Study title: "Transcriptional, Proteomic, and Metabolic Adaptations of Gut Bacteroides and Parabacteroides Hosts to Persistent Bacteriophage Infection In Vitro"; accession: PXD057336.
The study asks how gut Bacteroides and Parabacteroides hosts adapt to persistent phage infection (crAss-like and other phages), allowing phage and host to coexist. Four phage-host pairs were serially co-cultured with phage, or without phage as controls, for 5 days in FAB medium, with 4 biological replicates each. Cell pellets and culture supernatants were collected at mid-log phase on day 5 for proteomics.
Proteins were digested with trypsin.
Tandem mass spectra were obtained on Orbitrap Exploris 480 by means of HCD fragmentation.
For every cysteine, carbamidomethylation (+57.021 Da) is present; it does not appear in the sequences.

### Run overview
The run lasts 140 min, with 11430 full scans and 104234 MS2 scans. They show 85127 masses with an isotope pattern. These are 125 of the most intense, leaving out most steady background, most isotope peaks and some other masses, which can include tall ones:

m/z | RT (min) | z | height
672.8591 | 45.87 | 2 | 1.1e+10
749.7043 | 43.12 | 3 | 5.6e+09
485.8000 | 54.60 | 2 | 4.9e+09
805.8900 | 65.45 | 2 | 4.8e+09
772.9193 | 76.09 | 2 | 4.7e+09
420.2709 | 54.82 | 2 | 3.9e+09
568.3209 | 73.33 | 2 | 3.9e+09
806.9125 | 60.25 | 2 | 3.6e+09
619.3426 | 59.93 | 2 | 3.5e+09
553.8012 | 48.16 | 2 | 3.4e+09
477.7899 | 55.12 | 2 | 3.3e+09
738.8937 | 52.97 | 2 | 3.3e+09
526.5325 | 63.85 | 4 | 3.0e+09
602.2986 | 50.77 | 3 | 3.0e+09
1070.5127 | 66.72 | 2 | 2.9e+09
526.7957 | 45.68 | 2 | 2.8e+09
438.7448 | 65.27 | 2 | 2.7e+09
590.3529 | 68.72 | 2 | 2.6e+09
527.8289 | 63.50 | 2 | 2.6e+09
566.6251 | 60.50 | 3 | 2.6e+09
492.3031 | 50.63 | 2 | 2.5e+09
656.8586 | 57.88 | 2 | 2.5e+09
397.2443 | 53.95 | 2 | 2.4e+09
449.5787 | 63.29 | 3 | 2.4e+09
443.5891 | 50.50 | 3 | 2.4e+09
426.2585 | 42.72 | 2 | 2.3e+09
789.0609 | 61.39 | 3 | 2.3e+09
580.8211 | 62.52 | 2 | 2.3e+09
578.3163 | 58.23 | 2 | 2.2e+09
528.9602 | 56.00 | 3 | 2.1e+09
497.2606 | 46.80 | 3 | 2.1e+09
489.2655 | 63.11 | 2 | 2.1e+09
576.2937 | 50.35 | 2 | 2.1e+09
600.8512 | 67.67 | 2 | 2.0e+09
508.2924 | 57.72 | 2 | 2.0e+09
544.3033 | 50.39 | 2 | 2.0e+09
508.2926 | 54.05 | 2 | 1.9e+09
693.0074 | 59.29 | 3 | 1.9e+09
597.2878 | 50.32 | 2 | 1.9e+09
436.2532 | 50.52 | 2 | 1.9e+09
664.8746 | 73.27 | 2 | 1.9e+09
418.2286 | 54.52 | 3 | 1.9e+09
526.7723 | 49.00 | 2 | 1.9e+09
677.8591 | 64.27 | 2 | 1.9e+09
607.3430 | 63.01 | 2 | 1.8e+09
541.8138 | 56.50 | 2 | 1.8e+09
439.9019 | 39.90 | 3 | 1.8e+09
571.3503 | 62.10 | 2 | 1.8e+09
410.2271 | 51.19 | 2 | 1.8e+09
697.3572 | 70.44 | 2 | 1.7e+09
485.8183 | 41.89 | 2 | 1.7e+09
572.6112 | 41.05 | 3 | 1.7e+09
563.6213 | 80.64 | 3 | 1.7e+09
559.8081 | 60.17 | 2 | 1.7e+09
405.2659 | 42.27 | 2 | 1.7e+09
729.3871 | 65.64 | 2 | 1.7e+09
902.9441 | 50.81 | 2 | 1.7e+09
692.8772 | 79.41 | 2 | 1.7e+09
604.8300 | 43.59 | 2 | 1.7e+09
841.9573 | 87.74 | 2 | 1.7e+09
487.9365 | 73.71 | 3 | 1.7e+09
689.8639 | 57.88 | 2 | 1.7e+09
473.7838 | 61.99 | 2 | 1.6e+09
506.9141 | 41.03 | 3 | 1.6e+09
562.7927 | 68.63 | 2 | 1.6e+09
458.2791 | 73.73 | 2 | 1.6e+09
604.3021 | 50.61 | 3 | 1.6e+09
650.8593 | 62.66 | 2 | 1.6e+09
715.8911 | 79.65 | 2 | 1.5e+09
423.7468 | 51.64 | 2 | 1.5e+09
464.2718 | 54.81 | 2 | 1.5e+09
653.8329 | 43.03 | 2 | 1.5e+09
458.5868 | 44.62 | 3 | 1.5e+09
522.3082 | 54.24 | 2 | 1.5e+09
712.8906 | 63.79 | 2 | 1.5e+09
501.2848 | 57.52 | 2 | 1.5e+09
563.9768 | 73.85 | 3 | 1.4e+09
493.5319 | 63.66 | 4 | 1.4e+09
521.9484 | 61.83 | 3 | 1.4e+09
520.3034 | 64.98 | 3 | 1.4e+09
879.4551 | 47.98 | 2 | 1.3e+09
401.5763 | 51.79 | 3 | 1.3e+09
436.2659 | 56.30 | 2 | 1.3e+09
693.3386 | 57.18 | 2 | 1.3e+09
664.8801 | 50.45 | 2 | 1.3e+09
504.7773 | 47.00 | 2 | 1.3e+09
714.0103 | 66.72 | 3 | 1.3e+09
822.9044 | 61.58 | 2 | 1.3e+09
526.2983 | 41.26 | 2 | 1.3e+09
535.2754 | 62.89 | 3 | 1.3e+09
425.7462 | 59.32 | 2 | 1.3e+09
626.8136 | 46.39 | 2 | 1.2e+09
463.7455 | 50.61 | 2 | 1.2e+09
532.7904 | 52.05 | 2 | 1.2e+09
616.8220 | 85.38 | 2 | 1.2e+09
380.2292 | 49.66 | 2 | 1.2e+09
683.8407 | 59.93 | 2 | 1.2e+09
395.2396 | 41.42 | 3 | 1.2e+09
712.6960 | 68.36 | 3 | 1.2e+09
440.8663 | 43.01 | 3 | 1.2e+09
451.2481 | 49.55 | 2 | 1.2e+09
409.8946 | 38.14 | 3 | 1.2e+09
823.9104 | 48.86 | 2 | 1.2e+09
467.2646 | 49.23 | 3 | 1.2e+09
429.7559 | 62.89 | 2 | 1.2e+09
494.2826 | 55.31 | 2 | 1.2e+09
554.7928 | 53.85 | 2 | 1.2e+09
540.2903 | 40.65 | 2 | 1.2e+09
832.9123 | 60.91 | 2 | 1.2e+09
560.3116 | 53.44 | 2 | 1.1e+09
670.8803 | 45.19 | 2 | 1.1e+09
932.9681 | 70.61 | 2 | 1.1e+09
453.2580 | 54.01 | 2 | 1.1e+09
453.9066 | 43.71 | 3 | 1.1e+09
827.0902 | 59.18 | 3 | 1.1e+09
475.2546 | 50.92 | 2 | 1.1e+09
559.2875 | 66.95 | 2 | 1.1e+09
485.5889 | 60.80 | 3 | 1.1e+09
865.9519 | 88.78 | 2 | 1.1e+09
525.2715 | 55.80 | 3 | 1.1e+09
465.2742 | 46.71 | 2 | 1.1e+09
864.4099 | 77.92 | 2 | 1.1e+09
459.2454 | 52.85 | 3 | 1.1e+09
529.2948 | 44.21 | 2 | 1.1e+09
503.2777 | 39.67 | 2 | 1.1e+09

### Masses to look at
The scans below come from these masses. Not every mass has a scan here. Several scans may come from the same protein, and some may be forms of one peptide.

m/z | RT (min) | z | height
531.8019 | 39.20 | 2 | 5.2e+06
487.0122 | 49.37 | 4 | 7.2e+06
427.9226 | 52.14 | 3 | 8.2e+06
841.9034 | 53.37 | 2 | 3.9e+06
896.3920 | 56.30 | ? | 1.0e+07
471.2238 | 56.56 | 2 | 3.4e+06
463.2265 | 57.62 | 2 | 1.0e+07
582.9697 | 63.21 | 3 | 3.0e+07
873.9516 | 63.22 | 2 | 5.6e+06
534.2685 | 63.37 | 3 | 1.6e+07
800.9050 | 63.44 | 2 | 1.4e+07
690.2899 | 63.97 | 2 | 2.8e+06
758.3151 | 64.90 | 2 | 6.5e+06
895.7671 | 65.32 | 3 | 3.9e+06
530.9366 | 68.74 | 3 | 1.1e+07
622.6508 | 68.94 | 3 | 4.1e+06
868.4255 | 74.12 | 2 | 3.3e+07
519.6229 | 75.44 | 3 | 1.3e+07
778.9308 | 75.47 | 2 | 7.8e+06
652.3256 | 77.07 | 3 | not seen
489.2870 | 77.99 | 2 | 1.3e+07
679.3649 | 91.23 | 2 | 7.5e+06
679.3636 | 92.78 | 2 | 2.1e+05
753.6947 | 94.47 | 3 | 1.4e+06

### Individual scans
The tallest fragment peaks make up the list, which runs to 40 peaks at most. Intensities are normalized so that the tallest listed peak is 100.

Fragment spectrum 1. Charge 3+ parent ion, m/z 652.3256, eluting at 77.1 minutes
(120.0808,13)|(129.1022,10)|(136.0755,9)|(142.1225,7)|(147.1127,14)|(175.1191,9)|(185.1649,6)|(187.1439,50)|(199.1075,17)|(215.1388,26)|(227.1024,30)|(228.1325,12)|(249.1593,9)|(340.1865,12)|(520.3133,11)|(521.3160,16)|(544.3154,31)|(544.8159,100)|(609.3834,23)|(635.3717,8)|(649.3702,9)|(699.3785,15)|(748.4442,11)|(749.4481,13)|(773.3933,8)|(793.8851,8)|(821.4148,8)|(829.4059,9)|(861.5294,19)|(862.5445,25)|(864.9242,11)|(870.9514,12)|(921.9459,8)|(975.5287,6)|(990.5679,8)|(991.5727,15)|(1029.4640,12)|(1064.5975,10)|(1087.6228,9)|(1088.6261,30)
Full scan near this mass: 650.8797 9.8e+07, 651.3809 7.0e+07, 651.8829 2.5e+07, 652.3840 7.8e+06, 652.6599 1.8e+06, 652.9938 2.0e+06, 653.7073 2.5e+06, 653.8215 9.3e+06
Peak identities: none
Leading candidate: no confident match

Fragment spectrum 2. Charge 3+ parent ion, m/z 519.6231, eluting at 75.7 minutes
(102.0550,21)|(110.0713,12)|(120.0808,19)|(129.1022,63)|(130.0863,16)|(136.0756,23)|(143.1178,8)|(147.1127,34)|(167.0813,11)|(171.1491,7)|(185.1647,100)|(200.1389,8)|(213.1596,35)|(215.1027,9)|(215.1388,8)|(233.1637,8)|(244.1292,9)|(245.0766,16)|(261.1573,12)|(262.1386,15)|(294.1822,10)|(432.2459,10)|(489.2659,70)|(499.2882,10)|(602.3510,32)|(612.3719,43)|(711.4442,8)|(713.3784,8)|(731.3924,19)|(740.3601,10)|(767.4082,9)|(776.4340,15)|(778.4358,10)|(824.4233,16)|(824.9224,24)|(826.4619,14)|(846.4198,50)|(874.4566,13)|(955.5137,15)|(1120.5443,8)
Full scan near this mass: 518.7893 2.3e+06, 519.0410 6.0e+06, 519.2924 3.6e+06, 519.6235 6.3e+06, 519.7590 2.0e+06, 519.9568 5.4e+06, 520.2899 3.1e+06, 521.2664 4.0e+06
Peak identities:
147.1127,y1 +K
262.1386,y2 +D
432.2459,y4 +GL
489.2659,y5 +G
602.3510,y6 +L
731.3924,y7 +E
846.4198,y8 +D
200.1389,b2 +AK
499.2882,b5 +ELG
612.3719,b6 +L
711.4442,b7 +V
826.4619,b8 +D
955.5137,b9 +E
129.1022,y1-H2O
130.0863,y1-NH3
244.1292,y2-H2O
713.3784,y7-H2O
185.1647,internal-LV-CO
213.1596,internal-LV
215.1027,internal-VD
245.0766,internal-DE
102.0550,immonium E
Leading candidate: AKELGLVDELGGLDK (0.90) or AKELGLVDELGGIDK (0.10)
The sequence fits with Ile and with Leu.

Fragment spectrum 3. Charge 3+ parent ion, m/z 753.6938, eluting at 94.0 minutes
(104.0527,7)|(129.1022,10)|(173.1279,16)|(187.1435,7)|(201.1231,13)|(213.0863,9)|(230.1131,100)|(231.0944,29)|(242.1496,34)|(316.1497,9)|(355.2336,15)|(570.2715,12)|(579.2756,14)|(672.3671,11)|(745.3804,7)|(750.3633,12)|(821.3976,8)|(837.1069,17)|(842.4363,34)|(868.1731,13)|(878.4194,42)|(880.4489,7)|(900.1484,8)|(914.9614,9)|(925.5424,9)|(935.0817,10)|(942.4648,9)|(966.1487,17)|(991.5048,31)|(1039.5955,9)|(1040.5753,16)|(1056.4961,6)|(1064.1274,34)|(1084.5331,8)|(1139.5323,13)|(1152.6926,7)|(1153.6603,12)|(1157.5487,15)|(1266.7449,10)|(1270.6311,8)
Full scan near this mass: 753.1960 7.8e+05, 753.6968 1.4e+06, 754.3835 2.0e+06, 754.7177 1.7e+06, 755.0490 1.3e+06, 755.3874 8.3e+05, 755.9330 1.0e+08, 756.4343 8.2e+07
Peak identities:
745.3804,y6
842.4363,y7 +P
1084.5331,y9 +NQ
231.0944,b2 +ET
1056.4961,y18-H2O++
213.0863,b2-H2O
1157.5487,b10-H2O
104.0527,immonium M
Leading candidate: ETENALCLMLNQPAQEIER (0.60)

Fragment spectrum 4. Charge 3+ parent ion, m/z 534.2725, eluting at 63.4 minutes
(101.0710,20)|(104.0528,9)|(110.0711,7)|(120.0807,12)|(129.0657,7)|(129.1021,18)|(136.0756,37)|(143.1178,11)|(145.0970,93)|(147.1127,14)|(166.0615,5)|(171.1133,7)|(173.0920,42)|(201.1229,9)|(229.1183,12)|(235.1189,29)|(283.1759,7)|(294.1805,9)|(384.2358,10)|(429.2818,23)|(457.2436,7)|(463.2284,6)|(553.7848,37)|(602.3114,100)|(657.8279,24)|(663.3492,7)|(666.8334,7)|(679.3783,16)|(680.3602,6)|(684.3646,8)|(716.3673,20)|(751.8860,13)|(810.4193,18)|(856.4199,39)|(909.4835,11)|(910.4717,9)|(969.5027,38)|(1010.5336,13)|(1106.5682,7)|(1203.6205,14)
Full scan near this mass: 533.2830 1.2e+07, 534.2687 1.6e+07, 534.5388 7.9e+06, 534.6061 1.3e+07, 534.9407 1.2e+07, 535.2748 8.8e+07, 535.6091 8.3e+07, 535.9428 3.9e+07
Peak identities:
147.1127,y1 +K
429.2818,y4 +PGK
679.3783,y6 +SY
810.4193,y7 +M
909.4835,y8 +V
1010.5336,y9 +T
129.0657,b2 +AG
129.1021,y1-H2O
101.0710,a2
283.1759,internal-PGK
104.0528,immonium M
136.0756,immonium Y
Leading candidate: AGLDAYTVMSYPGKK (0.99)

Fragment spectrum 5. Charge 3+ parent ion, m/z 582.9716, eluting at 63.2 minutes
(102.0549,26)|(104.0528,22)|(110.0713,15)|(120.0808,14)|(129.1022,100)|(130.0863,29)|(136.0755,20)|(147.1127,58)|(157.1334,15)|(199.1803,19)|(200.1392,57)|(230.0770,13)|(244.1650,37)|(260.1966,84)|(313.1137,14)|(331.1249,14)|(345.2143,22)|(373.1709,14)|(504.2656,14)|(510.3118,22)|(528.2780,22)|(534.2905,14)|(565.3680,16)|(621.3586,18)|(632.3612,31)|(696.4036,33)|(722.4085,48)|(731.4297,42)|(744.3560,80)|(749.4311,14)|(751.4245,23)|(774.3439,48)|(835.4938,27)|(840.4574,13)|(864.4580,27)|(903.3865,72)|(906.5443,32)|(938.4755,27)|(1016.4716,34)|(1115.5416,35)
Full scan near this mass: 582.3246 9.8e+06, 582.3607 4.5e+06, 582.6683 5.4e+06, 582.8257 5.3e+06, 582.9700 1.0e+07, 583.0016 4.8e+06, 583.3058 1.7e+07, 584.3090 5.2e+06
Peak identities:
147.1127,y1 +K
260.1966,y2 +L
504.2656,y4 +ED
632.3612,y5 +K
731.4297,y6 +V
528.2780,b4
774.3439,b6 +MD
903.3865,b7 +E
1016.4716,b8 +I
1115.5416,b9 +V
744.3560,b12++ +KED
129.1022,y1-H2O
130.0863,y1-NH3
373.1709,internal-KED
102.0549,immonium E
104.0528,immonium M
Leading candidate: RLEEMDEIVKEDLK (0.99)

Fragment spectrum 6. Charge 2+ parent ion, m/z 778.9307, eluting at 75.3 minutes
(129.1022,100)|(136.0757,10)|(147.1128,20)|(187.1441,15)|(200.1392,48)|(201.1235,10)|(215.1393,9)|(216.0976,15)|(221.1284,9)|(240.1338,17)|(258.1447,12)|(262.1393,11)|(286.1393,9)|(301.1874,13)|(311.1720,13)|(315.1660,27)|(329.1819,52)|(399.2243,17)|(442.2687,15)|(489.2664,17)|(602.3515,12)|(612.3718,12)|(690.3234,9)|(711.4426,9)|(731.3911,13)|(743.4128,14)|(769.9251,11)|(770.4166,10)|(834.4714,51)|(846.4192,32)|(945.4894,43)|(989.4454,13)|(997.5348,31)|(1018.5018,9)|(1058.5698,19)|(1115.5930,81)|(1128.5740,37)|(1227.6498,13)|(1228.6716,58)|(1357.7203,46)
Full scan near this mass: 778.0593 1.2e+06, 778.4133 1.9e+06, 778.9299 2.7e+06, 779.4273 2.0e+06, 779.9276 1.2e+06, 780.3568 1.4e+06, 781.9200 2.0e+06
The same neutral mass as scan 2, at another charge and at about the same time. The peaks in common include scan 2's b6, b7, y1, y2, y5, y6, y7 and y8.
Peak identities:
147.1128,y1 +K
262.1393,y2 +D
489.2664,y5 +GGL
602.3515,y6 +L
731.3911,y7 +E
846.4192,y8 +D
945.4894,y9 +V
1058.5698,y10 +L
1115.5930,y11 +G
1228.6716,y12 +L
1357.7203,y13 +E
743.4128,y14++ +K
200.1392,b2 +AK
329.1819,b3 +E
442.2687,b4 +L
612.3718,b6 +GL
711.4426,b7 +V
129.1022,y1-H2O
311.1720,b3-H2O
301.1874,a3
769.9251,parent-H2O++
770.4166,parent-NH3++
286.1393,internal-GLD
Leading candidate: AKELGLVDELGGLDK (0.90) or AKELGLVDELGGIDK (0.10)
The sequence fits with Ile and with Leu.
Probable co-eluting peptide: ISGAVMYPNTVLYK [z=2] - b2 201.1235, b3 258.1447, y7 834.4714, y8 997.5348, y9 1128.5740, y10 1227.6498

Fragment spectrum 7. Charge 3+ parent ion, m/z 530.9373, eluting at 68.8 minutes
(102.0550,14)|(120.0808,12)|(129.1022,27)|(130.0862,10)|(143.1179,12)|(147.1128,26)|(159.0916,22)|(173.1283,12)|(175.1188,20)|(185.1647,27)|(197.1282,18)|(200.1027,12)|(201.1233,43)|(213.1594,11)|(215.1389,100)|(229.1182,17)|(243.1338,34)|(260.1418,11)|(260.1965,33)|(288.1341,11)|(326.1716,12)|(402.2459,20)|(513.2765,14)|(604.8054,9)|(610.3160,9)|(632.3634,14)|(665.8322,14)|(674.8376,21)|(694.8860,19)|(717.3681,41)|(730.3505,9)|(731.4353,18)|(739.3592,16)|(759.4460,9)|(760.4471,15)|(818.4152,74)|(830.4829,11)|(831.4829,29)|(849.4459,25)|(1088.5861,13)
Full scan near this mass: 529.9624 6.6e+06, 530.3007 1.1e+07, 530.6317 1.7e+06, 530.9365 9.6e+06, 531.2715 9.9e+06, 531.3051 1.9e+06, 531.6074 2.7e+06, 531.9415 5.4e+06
Against scan 5, the neutral mass is about 156.10 Da lighter. The peaks in common include scan 5's y1, y2, y5 and y6.
Peak identities:
147.1128,y1 +K
260.1965,y2 +L
632.3634,y5 +KED
731.4353,y6 +V
1088.5861,y9 +DEI
610.3160,y10++ +M
674.8376,y11++ +E
739.3592,y12++ +E
243.1338,b2 +LE
129.1022,y1-H2O
130.0862,y1-NH3
665.8322,y11-H2O++
730.3505,y12-H2O++
215.1389,a2
102.0550,immonium E
Leading candidate: LEEMDEIVKEDLK (0.99)

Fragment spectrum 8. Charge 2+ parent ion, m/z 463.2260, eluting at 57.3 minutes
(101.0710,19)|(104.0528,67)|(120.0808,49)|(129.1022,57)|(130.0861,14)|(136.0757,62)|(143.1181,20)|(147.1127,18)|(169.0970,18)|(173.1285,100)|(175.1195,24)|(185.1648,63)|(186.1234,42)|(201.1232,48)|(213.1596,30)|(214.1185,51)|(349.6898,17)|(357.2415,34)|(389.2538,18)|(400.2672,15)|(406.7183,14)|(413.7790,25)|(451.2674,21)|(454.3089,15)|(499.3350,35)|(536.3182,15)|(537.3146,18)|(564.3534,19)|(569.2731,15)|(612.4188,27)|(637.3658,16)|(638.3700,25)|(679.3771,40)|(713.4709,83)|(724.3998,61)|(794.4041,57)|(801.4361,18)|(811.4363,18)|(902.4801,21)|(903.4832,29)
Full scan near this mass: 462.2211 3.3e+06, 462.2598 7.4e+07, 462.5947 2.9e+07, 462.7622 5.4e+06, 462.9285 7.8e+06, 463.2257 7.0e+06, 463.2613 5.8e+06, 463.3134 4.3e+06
Peak identities:
175.1195,y1 +R
451.2674,y3 +IY
564.3534,y4 +L
679.3771,y5 +D
794.4041,y6 +D
104.0528,immonium M
136.0757,immonium Y
Leading candidate: MDDLIYR (0.99)

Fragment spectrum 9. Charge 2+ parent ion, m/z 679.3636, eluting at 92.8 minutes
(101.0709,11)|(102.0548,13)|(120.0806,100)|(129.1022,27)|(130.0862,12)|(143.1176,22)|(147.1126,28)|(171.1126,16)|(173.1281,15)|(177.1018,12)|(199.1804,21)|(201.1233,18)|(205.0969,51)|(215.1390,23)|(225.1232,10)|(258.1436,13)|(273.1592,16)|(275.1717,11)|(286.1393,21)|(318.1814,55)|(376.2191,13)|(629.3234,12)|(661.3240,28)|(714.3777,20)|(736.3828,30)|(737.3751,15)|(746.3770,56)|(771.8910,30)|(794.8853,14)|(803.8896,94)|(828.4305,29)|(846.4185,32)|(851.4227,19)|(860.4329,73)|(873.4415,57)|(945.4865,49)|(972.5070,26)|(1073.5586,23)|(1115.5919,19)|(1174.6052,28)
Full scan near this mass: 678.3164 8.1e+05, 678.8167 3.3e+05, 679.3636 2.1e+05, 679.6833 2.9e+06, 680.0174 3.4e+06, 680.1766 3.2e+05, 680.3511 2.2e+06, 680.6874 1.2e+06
Compared with scan 6, the neutral mass is about 199.13 Da lighter. The peaks in common include scan 6's y1, y8, y9 and y11.
Peak identities:
147.1126,y1 +K
846.4185,y8
945.4865,y9 +V
1115.5919,y11 +GL
129.1022,y1-H2O
130.0862,y1-NH3
714.3777,y7-NH3
225.1232,b2-H2O
102.0548,a1
215.1390,a2
Leading candidate: ELGLVDELGGLDK (0.80) or ELGLVDELGGIDK (0.10)
The sequence fits with Ile and with Leu.
Probable co-eluting peptide: FGILDGLM(+15.99)TTVHSTTATQK [z=3] - b2 205.0969, y2 275.1717, b3 318.1814, y3 376.2191, y7 736.3828, y8 873.4415, y9 972.5070, y10 1073.5586, y11 1174.6052

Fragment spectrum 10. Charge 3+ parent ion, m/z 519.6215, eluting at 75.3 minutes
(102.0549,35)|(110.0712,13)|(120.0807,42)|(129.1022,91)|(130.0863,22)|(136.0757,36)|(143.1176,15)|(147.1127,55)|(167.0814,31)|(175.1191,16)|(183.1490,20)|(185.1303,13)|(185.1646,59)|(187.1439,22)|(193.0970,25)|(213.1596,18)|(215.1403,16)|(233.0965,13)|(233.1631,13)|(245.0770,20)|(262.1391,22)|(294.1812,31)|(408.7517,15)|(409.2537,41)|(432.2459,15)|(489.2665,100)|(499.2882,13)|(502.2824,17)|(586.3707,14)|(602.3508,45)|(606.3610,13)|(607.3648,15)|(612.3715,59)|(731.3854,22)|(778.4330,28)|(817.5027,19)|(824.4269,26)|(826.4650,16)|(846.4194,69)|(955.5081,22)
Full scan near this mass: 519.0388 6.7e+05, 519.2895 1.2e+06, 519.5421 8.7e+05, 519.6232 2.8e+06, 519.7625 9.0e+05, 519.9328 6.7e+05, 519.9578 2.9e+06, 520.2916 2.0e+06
The same neutral mass as scan 6, in a different charge state and at about the same time. Shared peaks include that scan's b6, y1, y2, y5, y6, y7 and y8.
Peak identities:
147.1127,y1 +K
262.1391,y2 +D
432.2459,y4 +GL
489.2665,y5 +G
602.3508,y6 +L
731.3854,y7 +E
846.4194,y8 +D
499.2882,b5
612.3715,b6 +L
826.4650,b8 +VD
955.5081,b9 +E
129.1022,y1-H2O
130.0863,y1-NH3
102.0549,immonium E
Leading candidate: AKELGLVDELGGLDK (0.90) or AKELGLVDELGGIDK (0.10)
The sequence fits with Ile and with Leu.

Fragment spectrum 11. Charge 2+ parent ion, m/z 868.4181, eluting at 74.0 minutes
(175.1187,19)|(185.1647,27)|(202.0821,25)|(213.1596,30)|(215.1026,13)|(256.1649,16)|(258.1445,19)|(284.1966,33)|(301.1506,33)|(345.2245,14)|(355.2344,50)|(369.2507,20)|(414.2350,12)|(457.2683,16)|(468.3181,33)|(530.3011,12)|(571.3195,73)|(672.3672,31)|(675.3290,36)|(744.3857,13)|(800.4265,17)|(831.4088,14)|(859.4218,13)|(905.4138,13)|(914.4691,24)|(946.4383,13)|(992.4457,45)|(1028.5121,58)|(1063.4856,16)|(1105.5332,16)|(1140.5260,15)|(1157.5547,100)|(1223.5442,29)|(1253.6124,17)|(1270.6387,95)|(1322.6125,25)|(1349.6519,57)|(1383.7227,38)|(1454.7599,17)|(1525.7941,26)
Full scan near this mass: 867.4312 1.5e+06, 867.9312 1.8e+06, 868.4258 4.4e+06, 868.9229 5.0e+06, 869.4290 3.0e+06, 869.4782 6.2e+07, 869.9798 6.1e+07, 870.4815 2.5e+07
Peak identities:
175.1187,y1 +R
675.3290,y6
905.4138,y8 +TE
992.4457,y9 +S
1105.5332,y10 +I
1349.6519,y12 +PF
258.1445,b3 +SAV
744.3857,b7
914.4691,b9-H2O
859.4218,parent-H2O++
Leading candidate: SAVEPFISTEMSPANR (0.90)

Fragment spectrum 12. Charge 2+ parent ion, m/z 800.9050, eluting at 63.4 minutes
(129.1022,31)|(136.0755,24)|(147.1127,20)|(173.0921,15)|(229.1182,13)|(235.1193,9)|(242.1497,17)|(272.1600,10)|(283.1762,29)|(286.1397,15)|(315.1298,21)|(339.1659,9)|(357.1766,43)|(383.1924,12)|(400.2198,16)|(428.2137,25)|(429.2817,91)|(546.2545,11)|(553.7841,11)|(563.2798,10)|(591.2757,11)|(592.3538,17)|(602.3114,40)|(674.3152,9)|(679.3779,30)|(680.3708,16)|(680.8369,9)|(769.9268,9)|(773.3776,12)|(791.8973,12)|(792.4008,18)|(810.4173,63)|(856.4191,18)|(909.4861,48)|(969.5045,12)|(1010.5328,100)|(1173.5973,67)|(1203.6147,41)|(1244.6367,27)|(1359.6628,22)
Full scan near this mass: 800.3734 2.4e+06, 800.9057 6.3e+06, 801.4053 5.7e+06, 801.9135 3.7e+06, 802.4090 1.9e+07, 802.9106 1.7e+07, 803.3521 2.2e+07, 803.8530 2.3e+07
Same neutral mass as scan 4, at another charge and at about the same time. The peaks in common include scan 4's y1, y4, y6, y7, y8 and y9.
Peak identities:
147.1127,y1 +K
429.2817,y4 +PGK
679.3779,y6 +SY
810.4173,y7 +M
909.4861,y8 +V
1010.5328,y9 +T
1173.5973,y10 +Y
1244.6367,y11 +A
1359.6628,y12 +D
242.1497,b3 +AGL
357.1766,b4 +D
428.2137,b5 +A
591.2757,b6 +Y
129.1022,y1-H2O
339.1659,b4-H2O
674.3152,b7-H2O
773.3776,b8-H2O
400.2198,a5
563.2798,a6
791.8973,parent-H2O++
229.1182,internal-LD
283.1762,internal-PGK
286.1397,internal-GLD
136.0755,immonium Y
792.4008,parent-H2O++ isotope
Leading candidate: AGLDAYTVMSYPGKK (0.99)

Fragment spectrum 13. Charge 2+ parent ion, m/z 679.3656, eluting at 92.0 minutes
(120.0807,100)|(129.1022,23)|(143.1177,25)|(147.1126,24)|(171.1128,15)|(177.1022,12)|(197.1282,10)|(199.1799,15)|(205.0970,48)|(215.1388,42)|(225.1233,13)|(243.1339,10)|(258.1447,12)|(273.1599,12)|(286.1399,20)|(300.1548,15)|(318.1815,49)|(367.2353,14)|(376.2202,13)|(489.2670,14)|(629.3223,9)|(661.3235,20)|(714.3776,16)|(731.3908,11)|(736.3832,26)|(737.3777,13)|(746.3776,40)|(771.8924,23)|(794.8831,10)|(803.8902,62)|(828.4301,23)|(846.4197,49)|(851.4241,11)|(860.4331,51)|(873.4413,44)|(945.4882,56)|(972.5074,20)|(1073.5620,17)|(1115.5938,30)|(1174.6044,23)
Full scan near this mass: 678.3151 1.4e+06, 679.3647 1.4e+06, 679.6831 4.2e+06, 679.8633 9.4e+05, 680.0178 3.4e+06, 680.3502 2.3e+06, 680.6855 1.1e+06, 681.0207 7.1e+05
Against scan 10, the neutral mass is about 199.13 Da lighter. The peaks in common include scan 10's y1, y5, y7 and y8. Shifted by that mass: that scan's b5 to 300.1548 (b3 here).
Peak identities:
147.1126,y1 +K
489.2670,y5
731.3908,y7 +EL
846.4197,y8 +D
945.4882,y9 +V
1115.5938,y11 +GL
243.1339,b2 +EL
300.1548,b3 +G
129.1022,y1-H2O
225.1233,b2-H2O
215.1388,a2
286.1399,internal-GLD
Leading candidate: ELGLVDELGGLDK (0.90) or ELGLVDELGGIDK (0.10)
The sequence fits with Ile and with Leu.
Probable co-eluting peptide: FGILDGLM(+15.99)TTVHSTTATQK [z=3] - b2 205.0970, b3 318.1815, y3 376.2202, y7 736.3832, y8 873.4413, y9 972.5074, y10 1073.5620, y11 1174.6044

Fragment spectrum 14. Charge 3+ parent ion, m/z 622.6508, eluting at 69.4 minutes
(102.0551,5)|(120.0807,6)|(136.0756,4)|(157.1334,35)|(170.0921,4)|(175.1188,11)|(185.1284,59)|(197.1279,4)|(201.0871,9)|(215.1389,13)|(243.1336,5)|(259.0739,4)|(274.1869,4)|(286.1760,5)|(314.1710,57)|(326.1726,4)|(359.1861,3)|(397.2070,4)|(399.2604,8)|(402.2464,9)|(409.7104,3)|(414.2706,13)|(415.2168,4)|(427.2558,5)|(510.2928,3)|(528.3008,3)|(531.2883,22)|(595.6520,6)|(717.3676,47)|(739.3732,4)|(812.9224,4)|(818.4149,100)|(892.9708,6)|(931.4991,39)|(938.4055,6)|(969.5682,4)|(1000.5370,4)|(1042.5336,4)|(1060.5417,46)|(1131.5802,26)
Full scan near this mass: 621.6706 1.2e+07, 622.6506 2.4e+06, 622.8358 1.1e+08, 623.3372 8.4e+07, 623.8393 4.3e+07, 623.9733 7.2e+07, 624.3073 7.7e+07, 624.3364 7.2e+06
Peak identities: none
Leading candidate: unidentified
Part of the spectrum fits: IAEITWEQVR [z=2] - y1 175.1188, b2 185.1284, y2 274.1869, b3 314.1710, y3 402.2464, b4 427.2558, b5 528.3008, y4 531.2883, y5 717.3676, y6 818.4149, y7 931.4991, y8 1060.5417, y9 1131.5802

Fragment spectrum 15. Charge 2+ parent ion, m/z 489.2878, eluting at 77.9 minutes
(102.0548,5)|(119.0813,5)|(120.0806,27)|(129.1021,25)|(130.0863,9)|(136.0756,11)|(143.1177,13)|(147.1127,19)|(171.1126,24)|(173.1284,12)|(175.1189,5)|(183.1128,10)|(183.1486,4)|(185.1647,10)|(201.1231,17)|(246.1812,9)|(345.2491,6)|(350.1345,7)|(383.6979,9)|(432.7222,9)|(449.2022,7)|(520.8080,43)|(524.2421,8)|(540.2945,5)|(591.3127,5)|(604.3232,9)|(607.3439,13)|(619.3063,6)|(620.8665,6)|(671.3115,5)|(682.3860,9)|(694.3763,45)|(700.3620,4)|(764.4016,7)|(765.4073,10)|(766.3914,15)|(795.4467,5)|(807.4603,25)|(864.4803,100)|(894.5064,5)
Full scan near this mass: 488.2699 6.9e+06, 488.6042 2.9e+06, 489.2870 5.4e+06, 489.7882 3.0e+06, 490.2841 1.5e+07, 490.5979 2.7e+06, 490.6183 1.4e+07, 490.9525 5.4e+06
Peak identities:
147.1127,y1 +K
246.1812,y2 +V
345.2491,y3 +V
607.3439,y5 +FD
694.3763,y6 +S
807.4603,y7 +L
864.4803,y8 +G
171.1126,b2 +IG
129.1021,y1-H2O
130.0863,y1-NH3
143.1177,a2
173.1284,internal-LS-CO
183.1128,internal-LS-H2O
201.1231,internal-LS
350.1345,internal-SFD
449.2022,internal-SFDV
120.0806,immonium F
Leading candidate: IGLSFDVVK (0.99)

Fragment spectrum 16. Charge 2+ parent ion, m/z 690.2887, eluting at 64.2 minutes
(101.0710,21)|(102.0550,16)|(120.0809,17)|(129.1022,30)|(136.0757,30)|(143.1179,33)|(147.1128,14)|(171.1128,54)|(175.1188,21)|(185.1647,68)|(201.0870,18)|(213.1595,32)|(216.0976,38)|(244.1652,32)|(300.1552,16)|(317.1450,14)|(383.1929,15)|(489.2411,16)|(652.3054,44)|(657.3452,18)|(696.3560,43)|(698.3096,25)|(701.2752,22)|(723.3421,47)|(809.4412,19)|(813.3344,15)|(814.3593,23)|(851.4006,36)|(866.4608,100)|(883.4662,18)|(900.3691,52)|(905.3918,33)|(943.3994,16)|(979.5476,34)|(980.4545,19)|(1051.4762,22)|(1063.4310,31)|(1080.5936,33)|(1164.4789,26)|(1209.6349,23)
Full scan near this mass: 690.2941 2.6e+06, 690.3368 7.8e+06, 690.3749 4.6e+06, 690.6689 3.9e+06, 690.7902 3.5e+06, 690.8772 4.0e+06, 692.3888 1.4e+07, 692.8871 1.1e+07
Peak identities:
175.1188,y1 +R
698.3096,y6
813.3344,y7 +D
900.3691,y8 +S
1063.4310,y9 +Y
1164.4789,y10 +T
216.0976,b2 +TN
317.1450,b3 +T
120.0809,immonium F
136.0757,immonium Y
Leading candidate: TNTYSDFGMMGR (0.99)
Probable co-eluting peptide: VAETLGISTYTPK [z=2] - y1 147.1128, b2 171.1128, y2 244.1652, b3 300.1552, y6 696.3560, y7 809.4412, y8 866.4608, y9 979.5476, y10 1080.5936, y11 1209.6349

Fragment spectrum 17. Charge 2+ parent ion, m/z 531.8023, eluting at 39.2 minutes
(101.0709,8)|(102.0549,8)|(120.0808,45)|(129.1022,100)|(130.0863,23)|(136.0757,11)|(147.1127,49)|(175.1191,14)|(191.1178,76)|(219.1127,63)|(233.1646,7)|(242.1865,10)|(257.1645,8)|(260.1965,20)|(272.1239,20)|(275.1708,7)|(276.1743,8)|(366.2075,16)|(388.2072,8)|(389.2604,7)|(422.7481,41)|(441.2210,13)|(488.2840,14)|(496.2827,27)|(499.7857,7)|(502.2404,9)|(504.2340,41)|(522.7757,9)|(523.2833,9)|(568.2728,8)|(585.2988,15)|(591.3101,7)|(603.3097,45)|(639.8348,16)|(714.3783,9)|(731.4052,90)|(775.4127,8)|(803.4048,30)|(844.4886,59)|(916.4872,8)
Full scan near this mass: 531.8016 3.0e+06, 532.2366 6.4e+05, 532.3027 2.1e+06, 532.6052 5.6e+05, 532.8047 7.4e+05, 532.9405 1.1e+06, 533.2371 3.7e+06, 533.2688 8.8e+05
Peak identities:
147.1127,y1 +K
260.1965,y2 +I
488.2840,y4 +NN
603.3097,y5 +D
731.4052,y6 +K
366.2075,y6++
844.4886,y7 +I
422.7481,y7++
496.2827,y8++ +F
219.1127,b2 +AF
803.4048,b7
916.4872,b8 +I
129.1022,y1-H2O
130.0863,y1-NH3
242.1865,y2-H2O
585.2988,y5-H2O
714.3783,y6-NH3
191.1178,a2
775.4127,a7
523.2833,parent-NH3++
120.0808,immonium F
Leading candidate: AFIKDNNIK (0.99)

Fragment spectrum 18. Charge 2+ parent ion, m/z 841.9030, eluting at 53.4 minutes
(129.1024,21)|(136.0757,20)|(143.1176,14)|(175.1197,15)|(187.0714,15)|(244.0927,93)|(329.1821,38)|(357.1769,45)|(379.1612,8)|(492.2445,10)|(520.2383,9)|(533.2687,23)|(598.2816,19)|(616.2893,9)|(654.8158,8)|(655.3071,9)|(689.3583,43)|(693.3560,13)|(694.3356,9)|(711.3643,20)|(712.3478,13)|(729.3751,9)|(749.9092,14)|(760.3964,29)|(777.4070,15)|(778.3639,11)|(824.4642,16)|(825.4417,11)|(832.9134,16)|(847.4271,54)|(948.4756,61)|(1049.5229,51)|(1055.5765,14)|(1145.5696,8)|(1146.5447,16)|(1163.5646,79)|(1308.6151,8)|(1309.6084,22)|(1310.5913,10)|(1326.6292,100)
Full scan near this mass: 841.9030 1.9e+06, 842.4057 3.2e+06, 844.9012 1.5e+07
Peak identities:
175.1197,y1 +R
533.2687,y4 +EQT
689.3583,y6 +GV
760.3964,y7 +A
847.4271,y8 +S
948.4756,y9 +T
1049.5229,y10 +T
1163.5646,y11 +N
1326.6292,y12 +Y
187.0714,b2 +DA
244.0927,b3 +G
357.1769,b4 +I
520.2383,b5 +Y
1146.5447,y11-NH3
1308.6151,y12-H2O
1309.6084,y12-NH3
654.8158,y12-H2O++
655.3071,y12-NH3++
329.1821,a4
492.2445,a5
379.1612,internal-YNT
136.0757,immonium Y
Leading candidate: DAGIYNTTSAGVEQTR (0.99)

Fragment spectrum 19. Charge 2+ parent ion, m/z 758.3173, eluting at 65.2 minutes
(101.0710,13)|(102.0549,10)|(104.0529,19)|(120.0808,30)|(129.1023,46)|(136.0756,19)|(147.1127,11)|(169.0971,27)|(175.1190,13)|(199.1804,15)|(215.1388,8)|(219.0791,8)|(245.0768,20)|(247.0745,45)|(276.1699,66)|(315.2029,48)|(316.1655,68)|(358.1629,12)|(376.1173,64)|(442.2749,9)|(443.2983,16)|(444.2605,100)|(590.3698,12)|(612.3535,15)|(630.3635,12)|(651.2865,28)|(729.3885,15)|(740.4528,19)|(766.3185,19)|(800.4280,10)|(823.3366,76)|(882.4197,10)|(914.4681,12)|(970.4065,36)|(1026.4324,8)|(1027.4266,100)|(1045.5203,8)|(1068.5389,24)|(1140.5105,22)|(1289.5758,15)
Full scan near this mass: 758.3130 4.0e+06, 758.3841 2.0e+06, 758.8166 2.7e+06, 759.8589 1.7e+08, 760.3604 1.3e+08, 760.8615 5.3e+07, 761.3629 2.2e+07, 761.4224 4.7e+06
Peak identities:
147.1127,y1 +K
1027.4266,y8
1140.5105,y9 +L
247.0745,b2 +MD
376.1173,b3 +E
129.1023,y1-H2O
219.0791,a2
358.1629,internal-DEL
101.0710,immonium Q
102.0549,immonium E
104.0529,immonium M
Leading candidate: MDELLTCSCQMK (0.85)

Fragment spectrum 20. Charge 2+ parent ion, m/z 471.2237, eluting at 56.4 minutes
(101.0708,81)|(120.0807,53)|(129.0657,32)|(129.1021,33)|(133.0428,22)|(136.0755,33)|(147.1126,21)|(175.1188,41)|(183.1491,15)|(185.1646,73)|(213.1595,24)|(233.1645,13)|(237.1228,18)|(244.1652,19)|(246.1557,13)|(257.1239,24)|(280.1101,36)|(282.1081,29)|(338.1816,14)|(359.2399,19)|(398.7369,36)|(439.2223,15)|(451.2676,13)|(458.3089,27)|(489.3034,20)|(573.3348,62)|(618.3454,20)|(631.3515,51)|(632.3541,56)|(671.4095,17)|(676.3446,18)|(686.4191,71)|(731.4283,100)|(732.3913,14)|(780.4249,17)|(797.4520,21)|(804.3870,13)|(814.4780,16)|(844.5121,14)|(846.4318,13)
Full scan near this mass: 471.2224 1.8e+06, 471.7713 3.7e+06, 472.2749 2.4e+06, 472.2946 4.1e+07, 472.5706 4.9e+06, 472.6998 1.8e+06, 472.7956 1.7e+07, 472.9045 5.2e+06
Peak identities:
175.1188,y1 +R
338.1816,y2 +Y
451.2676,y3 +I
439.2223,parent-CH4SO++
136.0755,immonium Y
Leading candidate: M(+15.99)DDLIYR (0.90)
Probable co-eluting peptide: GAQLDVLAR [z=2] - b2 129.0657, y2 246.1557, b3 257.1239, y3 359.2399, y4 458.3089, y5 573.3348, y6 686.4191, y7 814.4780

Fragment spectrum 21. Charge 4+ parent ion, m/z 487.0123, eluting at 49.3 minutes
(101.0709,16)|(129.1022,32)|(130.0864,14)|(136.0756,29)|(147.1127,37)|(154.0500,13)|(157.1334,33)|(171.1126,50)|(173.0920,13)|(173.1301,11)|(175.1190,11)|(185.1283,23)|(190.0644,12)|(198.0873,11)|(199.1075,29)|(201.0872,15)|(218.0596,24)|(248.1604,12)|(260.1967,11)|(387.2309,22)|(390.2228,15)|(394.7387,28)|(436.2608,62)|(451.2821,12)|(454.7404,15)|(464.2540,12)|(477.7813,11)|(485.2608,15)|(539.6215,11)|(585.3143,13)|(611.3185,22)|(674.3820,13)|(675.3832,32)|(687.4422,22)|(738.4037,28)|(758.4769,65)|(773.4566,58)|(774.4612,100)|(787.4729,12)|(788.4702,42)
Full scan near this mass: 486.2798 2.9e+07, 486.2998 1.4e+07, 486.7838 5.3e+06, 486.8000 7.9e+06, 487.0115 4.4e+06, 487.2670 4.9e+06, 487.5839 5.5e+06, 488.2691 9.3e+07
Peak identities: none
Leading candidate: not identified

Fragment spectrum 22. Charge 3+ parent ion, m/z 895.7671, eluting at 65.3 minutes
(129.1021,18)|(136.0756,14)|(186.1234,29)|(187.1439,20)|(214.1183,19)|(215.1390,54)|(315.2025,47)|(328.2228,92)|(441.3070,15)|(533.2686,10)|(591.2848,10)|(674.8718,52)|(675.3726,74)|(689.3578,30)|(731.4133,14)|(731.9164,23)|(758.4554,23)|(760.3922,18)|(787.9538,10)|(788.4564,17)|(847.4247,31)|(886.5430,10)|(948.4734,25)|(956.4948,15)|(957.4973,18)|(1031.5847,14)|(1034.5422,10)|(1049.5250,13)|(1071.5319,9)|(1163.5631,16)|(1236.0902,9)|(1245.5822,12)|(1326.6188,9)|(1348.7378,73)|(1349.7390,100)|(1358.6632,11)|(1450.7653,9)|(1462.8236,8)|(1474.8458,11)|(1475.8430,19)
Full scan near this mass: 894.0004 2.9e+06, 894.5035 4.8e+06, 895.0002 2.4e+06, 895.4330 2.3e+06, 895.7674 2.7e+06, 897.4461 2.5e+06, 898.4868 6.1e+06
Peak identities:
533.2686,y4
689.3578,y6 +GV
760.3922,y7 +A
847.4247,y8 +S
948.4734,y9 +T
1049.5250,y10 +T
1163.5631,y11 +N
1326.6188,y12 +Y
1236.0902,y23++
214.1183,b2 +NV
1245.5822,b12
1358.6632,b13 +I
186.1234,a2
136.0756,immonium Y
Leading candidate: NVETVEAMKDAGIYNTTSAGVEQTR isolated at M+1 (0.90)

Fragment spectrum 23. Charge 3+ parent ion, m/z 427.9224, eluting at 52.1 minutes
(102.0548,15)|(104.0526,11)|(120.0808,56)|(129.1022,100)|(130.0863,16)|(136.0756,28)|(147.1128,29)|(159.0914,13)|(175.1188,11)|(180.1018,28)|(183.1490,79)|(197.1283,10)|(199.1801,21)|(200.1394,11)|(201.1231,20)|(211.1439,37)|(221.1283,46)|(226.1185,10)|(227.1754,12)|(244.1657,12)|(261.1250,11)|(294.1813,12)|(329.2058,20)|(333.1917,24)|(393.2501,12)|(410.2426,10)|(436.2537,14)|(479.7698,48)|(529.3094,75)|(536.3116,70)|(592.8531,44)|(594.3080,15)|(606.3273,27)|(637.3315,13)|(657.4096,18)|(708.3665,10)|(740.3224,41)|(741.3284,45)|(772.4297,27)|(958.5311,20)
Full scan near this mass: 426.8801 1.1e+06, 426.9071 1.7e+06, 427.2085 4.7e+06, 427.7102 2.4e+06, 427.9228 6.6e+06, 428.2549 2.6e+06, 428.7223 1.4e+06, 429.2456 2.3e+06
Peak identities:
147.1128,y1 +K
958.5311,y9
479.7698,y9++
227.1754,b2 +LL
129.1022,y1-H2O
130.0863,y1-NH3
772.4297,y7-H2O
199.1801,a2
102.0548,immonium E
Leading candidate: LLPPAASLESRK (0.65) or PLVERLVEAQK (0.20)
More than one sequence is compatible with the scan.

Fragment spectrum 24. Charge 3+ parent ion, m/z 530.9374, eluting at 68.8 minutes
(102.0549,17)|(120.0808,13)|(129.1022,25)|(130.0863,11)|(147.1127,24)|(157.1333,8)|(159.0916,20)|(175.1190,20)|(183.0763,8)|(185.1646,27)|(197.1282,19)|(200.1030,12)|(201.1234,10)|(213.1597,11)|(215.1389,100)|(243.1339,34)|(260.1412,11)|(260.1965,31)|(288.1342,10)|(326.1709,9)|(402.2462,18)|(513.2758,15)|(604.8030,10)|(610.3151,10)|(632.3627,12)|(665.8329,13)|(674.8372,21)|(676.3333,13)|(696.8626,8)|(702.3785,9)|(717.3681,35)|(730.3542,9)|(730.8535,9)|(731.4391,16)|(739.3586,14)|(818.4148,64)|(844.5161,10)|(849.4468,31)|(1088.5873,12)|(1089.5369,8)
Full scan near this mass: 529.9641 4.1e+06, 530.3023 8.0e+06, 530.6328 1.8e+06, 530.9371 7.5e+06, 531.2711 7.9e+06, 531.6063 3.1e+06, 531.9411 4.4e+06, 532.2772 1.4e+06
Same precursor as scan 7 and at about the same time. The peaks in common include that scan's b2, y1, y2, y5, y9, y10++, y11++ and y12++.
Peak identities:
147.1127,y1 +K
260.1965,y2 +L
632.3627,y5 +KED
844.5161,y7 +IV
1088.5873,y9 +DE
610.3151,y10++ +M
674.8372,y11++ +E
739.3586,y12++ +E
243.1339,b2 +LE
129.1022,y1-H2O
130.0863,y1-NH3
665.8329,y11-H2O++
730.3542,y12-H2O++
215.1389,a2
185.1646,internal-IV-CO
213.1597,internal-IV
102.0549,immonium E
730.8535,y12-H2O++ isotope
Leading candidate: LEEMDEIVKEDLK (0.99)

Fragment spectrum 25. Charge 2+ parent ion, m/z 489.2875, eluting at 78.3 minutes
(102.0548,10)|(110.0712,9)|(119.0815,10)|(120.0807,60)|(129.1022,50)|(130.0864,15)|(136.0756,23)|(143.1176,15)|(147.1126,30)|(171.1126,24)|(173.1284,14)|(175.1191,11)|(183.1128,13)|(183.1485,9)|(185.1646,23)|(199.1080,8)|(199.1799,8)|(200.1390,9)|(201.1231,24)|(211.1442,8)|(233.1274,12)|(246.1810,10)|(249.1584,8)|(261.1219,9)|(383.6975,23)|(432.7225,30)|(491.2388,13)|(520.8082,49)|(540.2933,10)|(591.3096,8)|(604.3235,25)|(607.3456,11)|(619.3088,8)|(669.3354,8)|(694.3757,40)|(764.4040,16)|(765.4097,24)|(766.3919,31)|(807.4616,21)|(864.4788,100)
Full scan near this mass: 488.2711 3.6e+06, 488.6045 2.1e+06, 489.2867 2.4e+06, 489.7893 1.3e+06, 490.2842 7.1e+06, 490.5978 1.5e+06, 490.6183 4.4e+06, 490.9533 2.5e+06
Same precursor as scan 15 and at about the same time. Shared peaks include scan 15's b2, y1, y2, y5, y6, y7 and y8.
Peak identities:
147.1126,y1 +K
246.1810,y2 +V
607.3456,y5 +FDV
694.3757,y6 +S
807.4616,y7 +L
864.4788,y8 +G
171.1126,b2 +IG
129.1022,y1-H2O
130.0864,y1-NH3
143.1176,a2
120.0807,immonium F
Leading candidate: IGLSFDVVK (0.99)

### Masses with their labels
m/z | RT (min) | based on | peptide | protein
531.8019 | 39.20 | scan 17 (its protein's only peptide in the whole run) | AFIKDNNIK | DUF4827 domain-containing protein (A0A3E4KYE8) (rests on one peptide)
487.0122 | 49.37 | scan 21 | no label | -
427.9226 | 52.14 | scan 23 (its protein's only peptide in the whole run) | LLPPAASLESRK (uncertain) | histidine kinase (Q8A6S5), if the peptide is right (rests on one peptide)
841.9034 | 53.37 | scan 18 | DAGIYNTTSAGVEQTR | TolC family protein (A0A412XVT3)
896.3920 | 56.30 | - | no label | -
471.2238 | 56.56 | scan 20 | M(+15.99)DDLIYR | Uncharacterized protein (A0A6N2X6U1)
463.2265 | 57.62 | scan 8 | MDDLIYR | Uncharacterized protein (A0A6N2X6U1)
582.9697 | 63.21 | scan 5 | RLEEMDEIVKEDLK | Uncharacterized protein (A0A6N2X6U1)
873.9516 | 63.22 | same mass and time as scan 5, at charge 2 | RLEEMDEIVKEDLK | Uncharacterized protein (A0A6N2X6U1)
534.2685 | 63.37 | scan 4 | AGLDAYTVMSYPGKK | sppA
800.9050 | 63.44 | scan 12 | AGLDAYTVMSYPGKK | sppA
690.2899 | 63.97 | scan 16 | TNTYSDFGMMGR | sppA
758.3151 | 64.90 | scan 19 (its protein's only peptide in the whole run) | MDELLTCSCQMK | Uncharacterized protein (A0A3E4KV30) (rests on one peptide)
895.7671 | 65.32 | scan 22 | NVETVEAMKDAGIYNTTSAGVEQTR isolated at M+1 | TolC family protein (A0A412XVT3)
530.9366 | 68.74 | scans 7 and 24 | LEEMDEIVKEDLK | Uncharacterized protein (A0A6N2X6U1)
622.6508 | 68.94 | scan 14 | no label | -
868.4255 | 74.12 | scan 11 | SAVEPFISTEMSPANR | sppA
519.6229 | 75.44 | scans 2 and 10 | AKELGLVDELGGLDK | sppA
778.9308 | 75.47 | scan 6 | AKELGLVDELGGLDK | sppA
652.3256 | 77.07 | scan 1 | no label | -
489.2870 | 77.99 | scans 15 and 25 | IGLSFDVVK | sppA
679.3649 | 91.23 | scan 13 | ELGLVDELGGLDK | sppA
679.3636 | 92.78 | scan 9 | ELGLVDELGGLDK (I or L uncertain) | sppA
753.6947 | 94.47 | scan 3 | ETENALCLMLNQPAQEIER (uncertain) | TolC family protein (A0A412XVT3), if the peptide is right

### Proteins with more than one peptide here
- Scans 2, 4, 6, 9, 10, 11, 12, 13, 15, 16 and 25: 6 peptides of Protease 4 (sppA, A0A6N2W4A5, Bacteroides intestinalis). These scans cover residues 191-206, 428-448, 498-512 and 521-535 of its 589 residues.
- Scans 5, 7, 8, 20 and 24: 3 peptides of Uncharacterized protein (BILFYP9_04275, A0A6N2X6U1, Bacteroides intestinalis). These scans cover residues 1-7 and 56-69 of its 69 residues.
- Scans 18 and 22: 2 peptides of TolC family protein (DWW10_20510, A0A412XVT3, Bacteroides intestinalis). These scans cover residues 198-222 of its 463 residues. Scan 3 may belong here too.